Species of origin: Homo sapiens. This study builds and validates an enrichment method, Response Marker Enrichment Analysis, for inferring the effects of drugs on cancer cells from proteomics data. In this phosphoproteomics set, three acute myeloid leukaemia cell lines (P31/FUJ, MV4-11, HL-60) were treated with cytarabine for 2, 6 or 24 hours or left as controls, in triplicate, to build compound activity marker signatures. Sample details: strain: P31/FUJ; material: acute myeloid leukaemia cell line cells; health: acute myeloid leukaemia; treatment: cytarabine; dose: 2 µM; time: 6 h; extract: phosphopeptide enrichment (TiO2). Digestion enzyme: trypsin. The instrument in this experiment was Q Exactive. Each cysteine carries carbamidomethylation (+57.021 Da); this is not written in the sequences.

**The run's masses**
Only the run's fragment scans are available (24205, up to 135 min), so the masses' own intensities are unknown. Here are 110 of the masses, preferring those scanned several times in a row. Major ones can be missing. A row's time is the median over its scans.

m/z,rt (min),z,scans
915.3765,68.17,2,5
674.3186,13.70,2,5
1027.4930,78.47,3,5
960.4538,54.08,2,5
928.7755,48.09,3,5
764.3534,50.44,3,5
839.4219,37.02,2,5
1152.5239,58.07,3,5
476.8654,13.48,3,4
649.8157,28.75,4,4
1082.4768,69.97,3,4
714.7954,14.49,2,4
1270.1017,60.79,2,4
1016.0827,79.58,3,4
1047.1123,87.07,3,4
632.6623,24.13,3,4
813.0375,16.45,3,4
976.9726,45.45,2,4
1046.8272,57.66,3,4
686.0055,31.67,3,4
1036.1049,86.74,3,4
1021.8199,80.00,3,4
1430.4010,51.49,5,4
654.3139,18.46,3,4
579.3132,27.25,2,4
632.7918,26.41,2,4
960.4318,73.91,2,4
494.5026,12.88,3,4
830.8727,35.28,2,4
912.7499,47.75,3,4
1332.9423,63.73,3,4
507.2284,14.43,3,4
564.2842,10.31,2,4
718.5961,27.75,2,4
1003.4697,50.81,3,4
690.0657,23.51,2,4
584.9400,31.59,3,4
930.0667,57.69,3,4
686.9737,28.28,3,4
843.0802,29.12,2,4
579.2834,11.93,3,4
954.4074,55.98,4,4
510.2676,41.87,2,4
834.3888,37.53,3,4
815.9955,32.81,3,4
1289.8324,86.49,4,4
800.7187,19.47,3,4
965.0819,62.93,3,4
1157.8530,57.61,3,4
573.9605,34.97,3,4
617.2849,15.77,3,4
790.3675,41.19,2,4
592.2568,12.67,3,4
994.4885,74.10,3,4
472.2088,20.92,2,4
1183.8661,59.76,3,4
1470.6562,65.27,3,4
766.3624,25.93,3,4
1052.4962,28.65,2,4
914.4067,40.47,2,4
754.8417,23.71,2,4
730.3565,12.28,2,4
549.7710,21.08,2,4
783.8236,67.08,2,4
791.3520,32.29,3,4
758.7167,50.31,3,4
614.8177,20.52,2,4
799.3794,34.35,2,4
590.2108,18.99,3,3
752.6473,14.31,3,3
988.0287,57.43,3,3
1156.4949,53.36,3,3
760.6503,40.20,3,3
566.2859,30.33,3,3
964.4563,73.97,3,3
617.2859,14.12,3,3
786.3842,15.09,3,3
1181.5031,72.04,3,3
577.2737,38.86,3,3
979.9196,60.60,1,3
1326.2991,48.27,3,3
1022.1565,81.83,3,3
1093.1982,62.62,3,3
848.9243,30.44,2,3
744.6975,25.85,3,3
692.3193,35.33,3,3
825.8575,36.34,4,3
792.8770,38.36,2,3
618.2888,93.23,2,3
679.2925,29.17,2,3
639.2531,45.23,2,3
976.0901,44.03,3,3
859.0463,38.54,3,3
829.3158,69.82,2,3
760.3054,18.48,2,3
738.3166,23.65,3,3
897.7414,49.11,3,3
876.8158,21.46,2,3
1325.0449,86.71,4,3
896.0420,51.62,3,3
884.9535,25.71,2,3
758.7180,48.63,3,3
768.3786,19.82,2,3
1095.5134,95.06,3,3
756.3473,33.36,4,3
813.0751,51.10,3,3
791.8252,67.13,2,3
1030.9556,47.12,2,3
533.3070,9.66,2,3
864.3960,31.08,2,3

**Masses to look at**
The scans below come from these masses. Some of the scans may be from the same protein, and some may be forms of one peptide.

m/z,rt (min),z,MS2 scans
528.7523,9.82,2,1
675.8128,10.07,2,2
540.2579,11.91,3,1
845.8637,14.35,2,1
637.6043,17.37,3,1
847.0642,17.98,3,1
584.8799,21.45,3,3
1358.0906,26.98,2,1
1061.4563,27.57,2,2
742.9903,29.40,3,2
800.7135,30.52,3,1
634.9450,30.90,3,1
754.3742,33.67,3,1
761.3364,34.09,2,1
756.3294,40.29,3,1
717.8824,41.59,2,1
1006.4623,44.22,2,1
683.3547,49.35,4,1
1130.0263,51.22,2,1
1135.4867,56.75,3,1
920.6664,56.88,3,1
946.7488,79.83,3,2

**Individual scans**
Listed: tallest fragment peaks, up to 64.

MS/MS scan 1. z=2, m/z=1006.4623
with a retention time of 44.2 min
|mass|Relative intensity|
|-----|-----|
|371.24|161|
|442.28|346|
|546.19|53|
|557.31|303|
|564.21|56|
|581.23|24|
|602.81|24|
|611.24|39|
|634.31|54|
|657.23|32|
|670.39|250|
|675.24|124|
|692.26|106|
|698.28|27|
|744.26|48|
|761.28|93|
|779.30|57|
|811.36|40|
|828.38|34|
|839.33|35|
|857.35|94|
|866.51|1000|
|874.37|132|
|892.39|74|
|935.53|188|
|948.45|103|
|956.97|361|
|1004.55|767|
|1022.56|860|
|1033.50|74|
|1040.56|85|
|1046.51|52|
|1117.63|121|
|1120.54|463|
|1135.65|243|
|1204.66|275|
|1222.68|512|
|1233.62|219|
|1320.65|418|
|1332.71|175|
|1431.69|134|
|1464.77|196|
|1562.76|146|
Annotation: y3 +VPR (371.24), y4 +A (442.28), y5 +D (557.31), y6 +L (670.39), y8 +PV (866.51), y9 +S[+79.9663] (1033.50), y10 +S (1120.54), y11 +I (1233.62), y12 +S (1320.65), y14 +NQ (1562.76), b6 (564.21), b7 +Q (692.26), b8 +S (779.30), b9 +I (892.39), y9-H3PO4 (935.53), y10-H3PO4 (1022.56), y11-H3PO4 (1135.65), y12-H3PO4 (1222.68), y13-NH3 (1431.69), y14-H3PO4 (1464.77), b7-NH3 (675.24), b9-CH4SO (828.38), b9-H2O (874.37)
Ranking: {"AGM[+15.9949]SSNQSISS[+79.9663]PVLDAVPR": 0.99}
Protein: Serine/arginine repetitive matrix protein 2 (SRRM2, Q9UQ35)

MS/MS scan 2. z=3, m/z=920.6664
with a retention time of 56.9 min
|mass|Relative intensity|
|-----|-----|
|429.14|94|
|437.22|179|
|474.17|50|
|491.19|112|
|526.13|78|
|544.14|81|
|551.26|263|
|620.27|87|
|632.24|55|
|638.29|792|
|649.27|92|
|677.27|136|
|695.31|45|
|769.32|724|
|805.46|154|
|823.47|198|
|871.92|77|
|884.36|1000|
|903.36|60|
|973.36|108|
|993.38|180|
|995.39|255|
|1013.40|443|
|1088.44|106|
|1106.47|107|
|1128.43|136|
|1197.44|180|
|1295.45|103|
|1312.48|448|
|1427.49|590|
Annotation: y3 +FDR (437.22), y4 +N (551.26), y5 +S (638.29), y6 +M (769.32), y7 +D (884.36), y8 +E (1013.40), y9 +D (1128.43), y10 +S[+79.9663] (1295.45), b4 (491.19), b5 +W (677.27), b8 +KDW (1106.47), y5-H2O (620.27), y8-H2O (995.39), y10-H3PO4 (1197.44), y11-H3PO4 (1312.48), y12-H3PO4 (1427.49), y16-H3PO4++ (993.38), b4-NH3 (474.17), b7-NH3 (903.36), a5 (649.27)
Ranking: {"DFNNWKDWEDDS[+79.9663]DEDMSNFDR": 0.99}
Protein: Prostaglandin E synthase 3 (PTGES3, Q15185)

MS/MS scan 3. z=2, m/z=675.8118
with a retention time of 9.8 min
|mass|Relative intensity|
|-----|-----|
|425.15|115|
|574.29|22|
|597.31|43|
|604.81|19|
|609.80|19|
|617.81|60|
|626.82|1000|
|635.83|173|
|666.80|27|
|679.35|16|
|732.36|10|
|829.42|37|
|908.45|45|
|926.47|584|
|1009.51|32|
Annotation: y5 (574.29), y7 +SA (732.36), y8 +P (829.42), y9 +P (926.47), y10-H3PO4 (1009.51), b7-H3PO4 (679.35), precursor-H3PO4++ (626.82), precursor-H2O++ (666.80)
Ranking: {"SRT[+79.9663]PPSAPSQSR": 0.80, "S[+79.9663]RTPPSAPSQSR": 0.10}
Protein: Serine/arginine repetitive matrix protein 2 (SRRM2, Q9UQ35)

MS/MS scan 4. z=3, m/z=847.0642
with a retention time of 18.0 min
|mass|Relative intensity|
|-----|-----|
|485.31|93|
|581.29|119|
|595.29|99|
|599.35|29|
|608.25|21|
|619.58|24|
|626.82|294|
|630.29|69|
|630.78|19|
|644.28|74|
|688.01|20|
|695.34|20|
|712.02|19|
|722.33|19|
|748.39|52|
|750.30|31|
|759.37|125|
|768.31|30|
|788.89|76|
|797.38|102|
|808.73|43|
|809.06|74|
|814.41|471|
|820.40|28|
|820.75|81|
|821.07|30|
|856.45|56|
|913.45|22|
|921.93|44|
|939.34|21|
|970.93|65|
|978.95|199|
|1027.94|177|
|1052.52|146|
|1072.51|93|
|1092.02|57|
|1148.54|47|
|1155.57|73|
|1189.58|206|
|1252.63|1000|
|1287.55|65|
Annotation: y5 (485.31), y6 +N (599.35), y9 +GAE (856.45), y13 (1155.57), y14 +P (1252.63), y14++ (626.82), y15++ +H (695.34), b6 (608.25), b15 (1287.55), b15++ (644.28), b23++ (970.93), b24++ +N (1027.94), b14-H3PO4 (1052.52), b15-H3PO4 (1189.58), b15-H3PO4++ (595.29), b23-H3PO4++ (921.93), b24-H3PO4++ (978.95), precursor-H3PO4+++ (814.41)
Ranking: {"RAS[+79.9663]AAAAAGGGATGHPGGGQGAENPAGLK": 0.80, "RASAAAAAGGGAT[+79.9663]GHPGGGQGAENPAGLK": 0.10}
Protein: Sperm-associated antigen 1 (SPAG1, Q07617)

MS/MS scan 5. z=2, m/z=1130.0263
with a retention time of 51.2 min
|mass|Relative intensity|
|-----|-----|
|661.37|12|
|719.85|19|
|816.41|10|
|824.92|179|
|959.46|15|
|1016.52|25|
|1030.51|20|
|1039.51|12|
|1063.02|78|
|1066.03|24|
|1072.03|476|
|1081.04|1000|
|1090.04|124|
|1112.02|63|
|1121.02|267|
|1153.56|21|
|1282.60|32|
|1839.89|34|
Annotation: y5 (661.37), y9 (1039.51), y10 +N (1153.56), y11 +E (1282.60), y12++ +R (719.85), y14++ +PL (824.92), y14-NH3++ (816.41), y18-H3PO4++ (1016.52), b17-H3PO4 (1839.89), precursor-H3PO4++ (1081.04), precursor-H2O++ (1121.02)
Ranking: {"ELSNS[+79.9663]PLRENSFGSPLEFR": 0.75, "ELS[+79.9663]NSPLRENSFGSPLEFR": 0.15}
Protein: Serine/arginine repetitive matrix protein 2 (SRRM2, Q9UQ35)

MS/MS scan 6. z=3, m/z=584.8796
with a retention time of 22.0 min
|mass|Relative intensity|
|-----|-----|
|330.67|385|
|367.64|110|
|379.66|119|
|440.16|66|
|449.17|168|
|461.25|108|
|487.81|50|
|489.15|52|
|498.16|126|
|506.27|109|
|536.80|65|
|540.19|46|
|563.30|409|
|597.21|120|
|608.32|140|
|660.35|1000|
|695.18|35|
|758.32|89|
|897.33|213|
Annotation: y6 (758.32), y6++ (379.66), b8++ (498.16), y4-H3PO4 (506.27), y5-H3PO4 (563.30), y6-H3PO4 (660.35), y6-H3PO4++ (330.67), b8-H3PO4 (897.33), b8-H3PO4++ (449.17), b8-H2O++ (489.15)
Ranking: {"YHGHS[+79.9663]MSDPGVS[+79.9663]YR": 0.35, "YHGHSMS[+79.9663]DPGVS[+79.9663]YR": 0.20}
Protein: Pyruvate dehydrogenase E1 component subunit alpha, somatic form, mitochondrial (PDHA1, P08559) (or a close relative), if the peptide is right

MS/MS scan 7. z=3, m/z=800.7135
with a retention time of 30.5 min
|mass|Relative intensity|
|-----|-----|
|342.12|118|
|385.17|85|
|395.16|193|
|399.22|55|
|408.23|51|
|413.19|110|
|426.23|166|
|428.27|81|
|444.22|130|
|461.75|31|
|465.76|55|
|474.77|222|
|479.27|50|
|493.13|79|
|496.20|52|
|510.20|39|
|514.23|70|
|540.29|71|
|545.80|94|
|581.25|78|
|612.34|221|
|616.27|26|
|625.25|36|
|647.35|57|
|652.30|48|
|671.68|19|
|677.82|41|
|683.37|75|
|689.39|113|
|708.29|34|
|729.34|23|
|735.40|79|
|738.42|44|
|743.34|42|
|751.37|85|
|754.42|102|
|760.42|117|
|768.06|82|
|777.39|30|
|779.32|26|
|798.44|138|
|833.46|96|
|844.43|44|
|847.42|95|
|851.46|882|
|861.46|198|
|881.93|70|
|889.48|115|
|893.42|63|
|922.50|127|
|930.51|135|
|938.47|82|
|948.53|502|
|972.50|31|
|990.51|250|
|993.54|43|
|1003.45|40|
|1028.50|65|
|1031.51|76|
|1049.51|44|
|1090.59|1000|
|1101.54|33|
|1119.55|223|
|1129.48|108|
Annotation: y4 (428.27), y8 (754.42), y9 +P (851.46), y9++ (426.23), y10 +P (948.53), y10++ (474.77), y17++ (847.42), b5 (540.29), b9 (1003.45), y9-H2O (833.46), y10-H2O (930.51), y10-H2O++ (465.76), y17-H3PO4++ (798.44), y18-H3PO4++ (881.93), y19-H3PO4++ (938.47), b8-H3PO4 (777.39), b11-H3PO4 (1129.48), b13-H3PO4++ (677.82), precursor-H3PO4+++ (768.06)
Ranking: {"FAAHIS[+79.9663]PAQGS[+79.9663]PKPPPAASPGVR": 0.90}
Protein: Transcription factor EB (TFEB, P19484)

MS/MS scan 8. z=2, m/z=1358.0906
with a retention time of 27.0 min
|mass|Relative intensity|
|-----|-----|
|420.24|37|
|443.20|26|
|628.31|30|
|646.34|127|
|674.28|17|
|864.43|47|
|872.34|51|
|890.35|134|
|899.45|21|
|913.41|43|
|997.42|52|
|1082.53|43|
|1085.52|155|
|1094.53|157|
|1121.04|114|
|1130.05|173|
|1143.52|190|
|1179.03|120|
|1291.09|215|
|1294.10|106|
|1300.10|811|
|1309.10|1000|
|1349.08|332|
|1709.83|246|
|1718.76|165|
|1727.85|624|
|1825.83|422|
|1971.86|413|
Annotation: y4 (420.24), y6 +PE (646.34), y9 +PSS[+79.9663] (997.42), y17 (1825.83), y17++ (913.41), y21++ (1143.52), y22++ +A (1179.03), b7 (674.28), b9 +SE (890.35), b17 (1718.76), y9-H3PO4 (899.45), y17-H3PO4 (1727.85), y17-H3PO4++ (864.43), y21-H3PO4++ (1094.53), y22-H3PO4++ (1130.05), b9-H2O (872.34), b20-H3PO4 (1971.86), precursor-H3PO4++ (1309.10), precursor-H2O++ (1349.08)
Ranking: {"GEGDAPFSEPGTTSTQRPSS[+79.9663]PETATK": 0.80, "GEGDAPFSEPGTTSTQRPS[+79.9663]SPETATK": 0.05}
Protein: Serine/arginine repetitive matrix protein 2 (SRRM2, Q9UQ35)

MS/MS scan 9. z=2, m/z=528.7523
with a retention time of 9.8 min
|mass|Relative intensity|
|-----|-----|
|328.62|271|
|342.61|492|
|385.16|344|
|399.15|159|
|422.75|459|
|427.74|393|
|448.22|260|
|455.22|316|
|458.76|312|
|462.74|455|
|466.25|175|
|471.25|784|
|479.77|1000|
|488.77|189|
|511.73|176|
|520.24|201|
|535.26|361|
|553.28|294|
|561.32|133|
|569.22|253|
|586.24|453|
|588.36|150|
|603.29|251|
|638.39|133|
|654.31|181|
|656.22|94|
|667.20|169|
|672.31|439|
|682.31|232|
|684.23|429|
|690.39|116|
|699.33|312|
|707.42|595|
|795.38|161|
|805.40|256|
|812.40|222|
Annotation: y5 (638.39), y6 +S[+79.9663] (805.40), b5 (684.23), b5++ (342.61), b6++ +I (399.15), y6-H3PO4 (707.42), y7-H3PO4++ (422.75), b5-H3PO4 (586.24), b5-NH3 (667.20), b6-H3PO4 (699.33), b7-H3PO4 (812.40), precursor-H3PO4++ (479.77), precursor-NH3++ (520.24)
Ranking: {"NHS[+79.9663]QHILK": 0.99}
Protein: Rho GTPase-activating protein 15 (ARHGAP15, Q53QZ3)

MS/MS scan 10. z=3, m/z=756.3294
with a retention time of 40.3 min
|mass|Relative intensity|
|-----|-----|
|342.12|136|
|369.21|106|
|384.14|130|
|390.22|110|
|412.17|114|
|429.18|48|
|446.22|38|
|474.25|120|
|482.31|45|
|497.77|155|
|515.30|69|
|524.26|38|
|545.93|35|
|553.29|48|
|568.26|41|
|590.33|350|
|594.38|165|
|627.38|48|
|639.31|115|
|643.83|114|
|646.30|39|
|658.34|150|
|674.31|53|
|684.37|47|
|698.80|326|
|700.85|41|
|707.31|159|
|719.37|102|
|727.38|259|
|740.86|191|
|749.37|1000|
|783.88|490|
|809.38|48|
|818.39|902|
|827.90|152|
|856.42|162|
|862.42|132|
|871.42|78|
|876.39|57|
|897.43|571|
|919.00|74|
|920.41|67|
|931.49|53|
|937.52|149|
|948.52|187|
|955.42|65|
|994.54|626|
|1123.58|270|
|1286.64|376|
Annotation: y5 (590.33), y6 +H (727.38), y8 +PL (937.52), y9 +G (994.54), y9++ (497.77), y10 +E (1123.58), y11 +Y (1286.64), y11++ (643.83), y12++ +N (700.85), y13++ +P (749.37), y15++ +SS[+79.9663] (876.39), y17++ +AS (955.42), y10-H2O++ (553.29), y13-NH3++ (740.86), y14-H3PO4++ (783.88)
Ranking: {"NGGQASSS[+79.9663]PNYEGPLHSLQSR with an M+1 precursor": 0.55, "N[+0.9840]GGQASS[+79.9663]SPNYEGPLHSLQSR": 0.35}
Protein: Transcription factor 4 (TCF4, P15884)

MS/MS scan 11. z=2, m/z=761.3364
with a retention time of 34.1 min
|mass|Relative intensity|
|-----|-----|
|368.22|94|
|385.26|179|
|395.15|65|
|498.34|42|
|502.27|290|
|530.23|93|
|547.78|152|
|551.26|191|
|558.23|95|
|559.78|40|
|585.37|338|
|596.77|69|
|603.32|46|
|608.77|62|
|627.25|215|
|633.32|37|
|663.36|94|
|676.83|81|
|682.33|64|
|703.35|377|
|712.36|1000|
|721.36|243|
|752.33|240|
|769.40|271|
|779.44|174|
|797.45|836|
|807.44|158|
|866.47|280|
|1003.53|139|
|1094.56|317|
Annotation: y3 +PLR (385.26), y4 +L (498.34), y5 +S (585.37), y7 +PD (797.45), y9++ +HS[+79.9663] (551.26), y10++ +D (608.77), b5 (558.23), y7-H2O (779.44), y8-H3PO4 (866.47), y9-H3PO4 (1003.53), y9-H3PO4++ (502.27), y10-H3PO4++ (559.78), y11-H3PO4++ (633.32), y12-H3PO4++ (676.83), b6-H3PO4 (627.25), a5 (530.23), precursor-H3PO4++ (712.36), precursor-H2O++ (752.33)
Ranking: {"ASFDHS[+79.9663]PDSLPLR": 0.90}
Protein: Lysine-specific histone demethylase 2 (KDM1B, Q8NB78)

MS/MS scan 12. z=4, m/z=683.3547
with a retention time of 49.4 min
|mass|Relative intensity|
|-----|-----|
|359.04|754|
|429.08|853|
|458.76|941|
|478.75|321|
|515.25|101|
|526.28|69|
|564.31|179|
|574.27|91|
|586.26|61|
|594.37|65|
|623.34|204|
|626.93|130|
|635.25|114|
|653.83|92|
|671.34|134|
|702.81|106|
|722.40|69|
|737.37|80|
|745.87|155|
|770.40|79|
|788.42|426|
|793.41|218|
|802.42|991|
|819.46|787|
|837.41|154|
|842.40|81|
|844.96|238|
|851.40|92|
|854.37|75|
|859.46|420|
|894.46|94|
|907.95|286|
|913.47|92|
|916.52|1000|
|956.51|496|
Annotation: y5 (623.34), y6 +V (722.40), y7 +P (819.46), y8 +P (916.52), y8++ (458.76), b5 (564.31), b15++ (851.40), b16++ +I (907.95), y7-NH3 (802.42), b12-H3PO4++ (653.83), b14-H3PO4++ (745.87), b15-H2O++ (842.40), internal PPVTFE (671.34)
Ranking: {"ALLHEGPES[+79.9663]PHRPSLIPPVTFEVK": 0.80, "ALLHEGPESPHRPS[+79.9663]LIPPVTFEVK": 0.05}
Protein: Phosphatidylinositol 3,4,5-trisphosphate 5-phosphatase 1 (INPP5D, Q92835)

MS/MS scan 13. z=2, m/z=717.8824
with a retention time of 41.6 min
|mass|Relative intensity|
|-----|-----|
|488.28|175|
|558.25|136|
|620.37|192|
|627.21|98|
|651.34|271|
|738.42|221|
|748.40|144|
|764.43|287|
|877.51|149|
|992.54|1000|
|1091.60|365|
Annotation: y8 (877.51), y9 +D (992.54), b6 (558.25)
Ranking: {"GSRAADKAVAMVMK": 0.45}
Protein: PEX5-related protein (PEX5L, Q8IYB4), if the peptide is right

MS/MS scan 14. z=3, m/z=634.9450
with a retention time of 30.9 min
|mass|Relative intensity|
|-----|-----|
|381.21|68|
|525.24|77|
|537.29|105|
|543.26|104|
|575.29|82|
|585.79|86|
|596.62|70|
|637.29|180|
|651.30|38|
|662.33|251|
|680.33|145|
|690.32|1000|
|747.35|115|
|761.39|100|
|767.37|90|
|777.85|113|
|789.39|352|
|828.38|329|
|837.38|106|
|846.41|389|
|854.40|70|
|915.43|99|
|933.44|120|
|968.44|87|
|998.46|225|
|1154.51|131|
Annotation: b6 (690.32), b7 +V (789.39), b8 +G (846.41), b9 +S (933.44), b13++ (651.30), b5-H2O (525.24), b9-H2O (915.43), b17-H3PO4++ (837.38), a6 (662.33), a7 (761.39)
Ranking: {"DSRPSFVGSSSGHTS[+79.9663]TTL": 0.25, "DSRPSFVGSSSGHTST[+79.9663]TL": 0.15, "DSRPSFVGSSS[+79.9663]GHTSTTL": 0.15, "DSRPSFVGSSSGHT[+79.9663]STTL": 0.15}
Protein: C-X-C chemokine receptor type 2 (CXCR2, P25025), if the peptide is right

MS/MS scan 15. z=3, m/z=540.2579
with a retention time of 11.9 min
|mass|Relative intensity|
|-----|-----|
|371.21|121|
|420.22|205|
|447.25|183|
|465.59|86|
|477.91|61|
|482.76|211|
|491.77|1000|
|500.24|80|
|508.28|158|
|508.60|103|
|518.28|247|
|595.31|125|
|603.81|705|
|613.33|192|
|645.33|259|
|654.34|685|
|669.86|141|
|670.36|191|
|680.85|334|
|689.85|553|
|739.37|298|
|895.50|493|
Annotation: y4 (500.24), y5 +L (613.33), y6++ +K (371.21), y8 +PG (895.50), y9-H3PO4++ (482.76), y10-H3PO4++ (518.28), y12-H3PO4++ (603.81), y13-H3PO4++ (654.34), y14-H3PO4++ (689.85)
Ranking: {"AAATGNAS[+79.9663]PGKLEHSK": 0.99}
Protein: Lysine-specific histone demethylase 2 (KDM1B, Q8NB78)

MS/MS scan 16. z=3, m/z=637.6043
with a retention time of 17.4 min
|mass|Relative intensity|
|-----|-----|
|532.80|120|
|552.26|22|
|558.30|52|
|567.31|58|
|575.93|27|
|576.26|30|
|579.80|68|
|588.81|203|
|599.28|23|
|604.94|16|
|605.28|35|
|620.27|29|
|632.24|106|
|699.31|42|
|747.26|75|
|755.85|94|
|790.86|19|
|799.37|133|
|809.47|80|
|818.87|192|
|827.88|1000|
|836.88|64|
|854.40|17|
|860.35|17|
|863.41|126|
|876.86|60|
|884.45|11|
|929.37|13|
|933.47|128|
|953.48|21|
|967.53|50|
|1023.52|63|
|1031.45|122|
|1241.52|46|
Annotation: y4 (632.24), y5 +D (747.26), y6 +L (860.35), y14++ (876.86), b9 (884.45), y7-H3PO4 (929.37), y10-H3PO4 (1241.52), y11-H3PO4++ (699.31), y12-H3PO4++ (755.85), y13-H3PO4++ (799.37), y14-H3PO4++ (827.88), y15-H3PO4++ (863.41), b10-H3PO4 (953.48), precursor-H3PO4+++ (604.94)
Ranking: {"SAGSLRPSQS[+79.9663]LDCCHR": 0.95}
Protein: DENN domain-containing protein 1C (DENND1C, Q8IV53)

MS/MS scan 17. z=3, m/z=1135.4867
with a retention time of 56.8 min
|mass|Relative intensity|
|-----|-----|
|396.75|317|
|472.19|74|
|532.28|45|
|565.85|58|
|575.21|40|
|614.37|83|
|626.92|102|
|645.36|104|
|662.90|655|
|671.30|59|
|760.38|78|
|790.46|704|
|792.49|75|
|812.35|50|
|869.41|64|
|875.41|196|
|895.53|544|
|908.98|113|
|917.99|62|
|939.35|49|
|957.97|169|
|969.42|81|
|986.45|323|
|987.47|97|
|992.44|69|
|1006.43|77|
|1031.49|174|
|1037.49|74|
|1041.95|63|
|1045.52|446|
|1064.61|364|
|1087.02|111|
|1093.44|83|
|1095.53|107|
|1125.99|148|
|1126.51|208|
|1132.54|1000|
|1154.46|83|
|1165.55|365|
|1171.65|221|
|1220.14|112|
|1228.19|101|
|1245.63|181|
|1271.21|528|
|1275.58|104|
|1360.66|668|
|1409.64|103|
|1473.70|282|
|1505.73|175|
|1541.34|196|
Annotation: y4 (532.28), y5 +L (645.36), y6 +D (760.38), y7 +D (875.41), y9 +GI (1045.52), y10 +S (1132.54), y11 +L (1245.63), y12 +D (1360.66), y22++ (1165.55), y19-H2O++ (986.45), b4-H2O (472.19)
Ranking: {"ECISSQS[+79.9663]SDPKDASGDGELDLSGIDDLEIDR with an M+1 precursor": 0.30, "ECIS[+79.9663]SQSSDPKDASGDGELDLSGIDDLEIDR with an M+1 precursor": 0.20, "ECISS[+79.9663]QSSDPKDASGDGELDLSGIDDLEIDR with an M+1 precursor": 0.20, "ECISSQSS[+79.9663]DPKDASGDGELDLSGIDDLEIDR with an M+1 precursor": 0.15}
Protein: Transcription factor IIIB 90 kDa subunit (BRF1, Q92994)

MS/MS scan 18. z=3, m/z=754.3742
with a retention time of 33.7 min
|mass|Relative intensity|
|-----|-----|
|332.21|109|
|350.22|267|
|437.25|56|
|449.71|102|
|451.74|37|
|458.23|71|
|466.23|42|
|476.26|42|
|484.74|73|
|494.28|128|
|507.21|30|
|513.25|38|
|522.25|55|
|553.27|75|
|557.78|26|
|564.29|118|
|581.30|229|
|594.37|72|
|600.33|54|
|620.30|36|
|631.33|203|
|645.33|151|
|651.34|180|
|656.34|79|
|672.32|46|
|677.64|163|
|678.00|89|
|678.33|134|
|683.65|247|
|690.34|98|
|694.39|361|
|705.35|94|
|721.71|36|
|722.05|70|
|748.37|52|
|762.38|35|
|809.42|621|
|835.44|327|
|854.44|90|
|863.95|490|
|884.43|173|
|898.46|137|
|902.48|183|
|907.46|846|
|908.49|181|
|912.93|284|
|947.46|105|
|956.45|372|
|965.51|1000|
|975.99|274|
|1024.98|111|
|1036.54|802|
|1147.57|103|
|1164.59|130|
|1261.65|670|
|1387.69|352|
Annotation: y5 (581.30), y6 +L (694.39), y7 +D (809.42), y8 +V (908.49), y9 +G (965.51), y10 +A (1036.54), y11 +Q (1164.59), y12 +P (1261.65), y12++ (631.33), y18++ (912.93), y19++ +S (956.45), y20++ +H (1024.98), y20+++ (683.65), b3 +LVH (350.22), b4 +S (437.25), b18++ (884.43), y11-NH3 (1147.57), y14-H3PO4 (1387.69), y18-H3PO4++ (863.95), y19-H3PO4++ (907.46), y20-H3PO4++ (975.99), b3-H2O (332.21), b5-H2O (476.26), b10-H3PO4 (902.48), b10-H3PO4++ (451.74), b18-H3PO4++ (835.44), precursor-H3PO4+++ (721.71), precursor-H2O+++ (748.37), precursor-H3PO4+++ isotope (722.05)
Ranking: {"LVHSGPGKGS[+79.9663]PQAGVDLSFATR": 0.99}
Protein: Beta-1-syntrophin (SNTB1, Q13884)

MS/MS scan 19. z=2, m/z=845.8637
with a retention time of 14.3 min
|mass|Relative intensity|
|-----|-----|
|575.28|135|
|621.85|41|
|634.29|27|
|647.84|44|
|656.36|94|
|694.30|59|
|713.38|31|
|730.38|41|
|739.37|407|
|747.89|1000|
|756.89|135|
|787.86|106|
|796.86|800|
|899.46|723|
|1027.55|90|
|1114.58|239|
Annotation: y5 (575.28), y8 +PNL (899.46), y9 +K (1027.55), y10 +S (1114.58), y12-H3PO4++ (656.36), y13-H3PO4++ (713.38), b6-H3PO4 (694.30)
Ranking: {"S[+79.9663]NS[+79.9663]KSKPNLPSESR": 0.95}
Protein: Serine/arginine-rich splicing factor 4 (SRSF4, Q08170)

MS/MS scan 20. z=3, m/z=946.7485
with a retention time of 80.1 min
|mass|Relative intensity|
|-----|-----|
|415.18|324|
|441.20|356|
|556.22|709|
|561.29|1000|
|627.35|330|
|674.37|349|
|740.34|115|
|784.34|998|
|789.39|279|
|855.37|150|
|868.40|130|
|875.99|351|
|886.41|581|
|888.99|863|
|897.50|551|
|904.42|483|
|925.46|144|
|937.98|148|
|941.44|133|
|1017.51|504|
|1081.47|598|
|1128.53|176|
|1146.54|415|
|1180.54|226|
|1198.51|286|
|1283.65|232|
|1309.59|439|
Annotation: y5 (561.29), y6 +L (674.37), y7 +D (789.39), y8 +D (904.42), y9 +L (1017.51), y10 +E (1146.54), b4 (415.18), b7 +PVE (740.34), b8 +D (855.37), b11 +DID (1198.51), y8-H2O (886.41), y10-H2O (1128.53), internal PVEDD (556.22)
Ranking: {"DGELPVEDDIDLS[+79.9663]DVELDDLGKDEL": 0.90}
Protein: Protein disulfide-isomerase A6 (PDIA6, Q15084)

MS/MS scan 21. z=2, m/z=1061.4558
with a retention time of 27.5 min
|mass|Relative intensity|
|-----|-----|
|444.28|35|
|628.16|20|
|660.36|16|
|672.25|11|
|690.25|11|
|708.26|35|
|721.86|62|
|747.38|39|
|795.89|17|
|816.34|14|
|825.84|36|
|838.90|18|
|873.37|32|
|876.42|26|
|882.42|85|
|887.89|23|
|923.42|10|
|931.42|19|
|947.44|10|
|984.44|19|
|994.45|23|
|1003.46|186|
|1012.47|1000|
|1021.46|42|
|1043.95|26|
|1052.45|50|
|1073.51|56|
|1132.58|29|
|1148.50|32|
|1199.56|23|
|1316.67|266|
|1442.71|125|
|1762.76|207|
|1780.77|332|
Annotation: y4 (444.28), y6 +SE (660.36), y7 +S (747.38), y8 +E (876.42), y10 +KQ (1132.58), y12 +PS (1316.67), y16++ (887.89), y17++ +S (931.42), y14-H3PO4 (1442.71), y14-H3PO4++ (721.86), y16-H3PO4++ (838.90), y17-H3PO4++ (882.42), b7-H3PO4 (708.26), b11-H3PO4 (1148.50), b17-H3PO4 (1780.77), precursor-H3PO4++ (1012.47), precursor-H2O++ (1052.45)
Ranking: {"MESSFGS[+79.9663]PSKQESSESLPK": 0.98}
Protein: Activating transcription factor 7-interacting protein 1 (ATF7IP, Q6VMQ6)

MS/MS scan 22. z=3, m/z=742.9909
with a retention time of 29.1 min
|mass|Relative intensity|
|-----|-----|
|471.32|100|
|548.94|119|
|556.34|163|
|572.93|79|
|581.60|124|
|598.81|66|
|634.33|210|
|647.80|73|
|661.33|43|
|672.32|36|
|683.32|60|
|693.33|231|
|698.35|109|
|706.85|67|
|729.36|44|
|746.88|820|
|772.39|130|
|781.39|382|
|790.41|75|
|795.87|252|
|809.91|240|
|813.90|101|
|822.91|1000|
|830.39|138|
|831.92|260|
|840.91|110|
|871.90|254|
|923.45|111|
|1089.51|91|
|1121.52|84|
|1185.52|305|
Annotation: y4 (556.34), y7 +SVT[+79.9663] (923.45), y10++ +NEQ (647.80), y11++ +A (683.32), y13++ +PQ (795.87), y10-H3PO4++ (598.81), y11-H3PO4++ (634.33), y12-H3PO4++ (698.35), y13-H3PO4++ (746.88), y14-H3PO4++ (830.39)
Ranking: {"[-17.0265]-QGSITS[+79.9663]PQANEQSVT[+79.9663]PQRR": 0.50, "[-17.0265]-QGS[+79.9663]ITSPQANEQSVT[+79.9663]PQRR": 0.15, "[-17.0265]-QGSITS[+79.9663]PQANEQS[+79.9663]VTPQRR": 0.15}
Protein: Serine/arginine repetitive matrix protein 2 (SRRM2, Q9UQ35), if the peptide is right

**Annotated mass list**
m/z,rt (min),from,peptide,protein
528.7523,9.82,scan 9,NHS[+79.9663]QHILK,ARHGAP15
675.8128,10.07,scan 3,SRT[+79.9663]PPSAPSQSR (site uncertain),SRRM2
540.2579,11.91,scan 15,AAATGNAS[+79.9663]PGKLEHSK,KDM1B
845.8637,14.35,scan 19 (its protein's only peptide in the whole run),S[+79.9663]NS[+79.9663]KSKPNLPSESR,SRSF4 (rests on one peptide)
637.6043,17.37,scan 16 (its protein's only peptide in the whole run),SAGSLRPSQS[+79.9663]LDCCHR,DENND1C (rests on one peptide)
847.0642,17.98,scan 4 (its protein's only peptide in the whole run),RAS[+79.9663]AAAAAGGGATGHPGGGQGAENPAGLK (site uncertain),SPAG1 (rests on one peptide)
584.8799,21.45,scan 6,YHGHS[+79.9663]MSDPGVS[+79.9663]YR (only a guess),"PDHA1 (or a close relative), if the peptide is right"
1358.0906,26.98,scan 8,GEGDAPFSEPGTTSTQRPSS[+79.9663]PETATK (site uncertain),SRRM2
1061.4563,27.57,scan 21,MESSFGS[+79.9663]PSKQESSESLPK,ATF7IP
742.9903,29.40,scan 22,[-17.0265]-QGSITS[+79.9663]PQANEQSVT[+79.9663]PQRR (uncertain),"SRRM2, if the peptide is right"
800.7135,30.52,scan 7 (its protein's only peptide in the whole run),FAAHIS[+79.9663]PAQGS[+79.9663]PKPPPAASPGVR,TFEB (rests on one peptide)
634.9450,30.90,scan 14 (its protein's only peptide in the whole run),DSRPSFVGSSSGHTS[+79.9663]TTL (only a guess),"CXCR2, if the peptide is right (rests on one peptide)"
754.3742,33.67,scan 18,LVHSGPGKGS[+79.9663]PQAGVDLSFATR,SNTB1
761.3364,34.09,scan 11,ASFDHS[+79.9663]PDSLPLR,KDM1B
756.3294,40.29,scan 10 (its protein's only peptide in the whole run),NGGQASSS[+79.9663]PNYEGPLHSLQSR with an M+1 precursor (modification uncertain),TCF4 (rests on one peptide)
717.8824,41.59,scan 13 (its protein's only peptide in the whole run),GSRAADKAVAMVMK (only a guess),"PEX5L, if the peptide is right (rests on one peptide)"
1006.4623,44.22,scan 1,AGM[+15.9949]SSNQSISS[+79.9663]PVLDAVPR,SRRM2
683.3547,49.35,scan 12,ALLHEGPES[+79.9663]PHRPSLIPPVTFEVK (site uncertain),INPP5D
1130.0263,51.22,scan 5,ELSNS[+79.9663]PLRENSFGSPLEFR (site uncertain),SRRM2
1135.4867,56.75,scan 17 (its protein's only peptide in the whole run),ECISSQS[+79.9663]SDPKDASGDGELDLSGIDDLEIDR with an M+1 precursor (site uncertain),BRF1 (rests on one peptide)
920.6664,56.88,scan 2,DFNNWKDWEDDS[+79.9663]DEDMSNFDR,PTGES3
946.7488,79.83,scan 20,DGELPVEDDIDLS[+79.9663]DVELDDLGKDEL,PDIA6

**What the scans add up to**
- Scans 1, 3, 5 and 8: 4 peptides of Serine/arginine repetitive matrix protein 2 (SRRM2, Q9UQ35). These scans cover residues 304-329, 1316-1334, 1394-1412 and 2407-2418 of its 2752 residues. Scan 22 may belong here too.
- Scans 11 and 15: 2 peptides of Lysine-specific histone demethylase 2 (KDM1B, Q8NB78). These scans cover residues 12-24 and 240-255 of its 822 residues.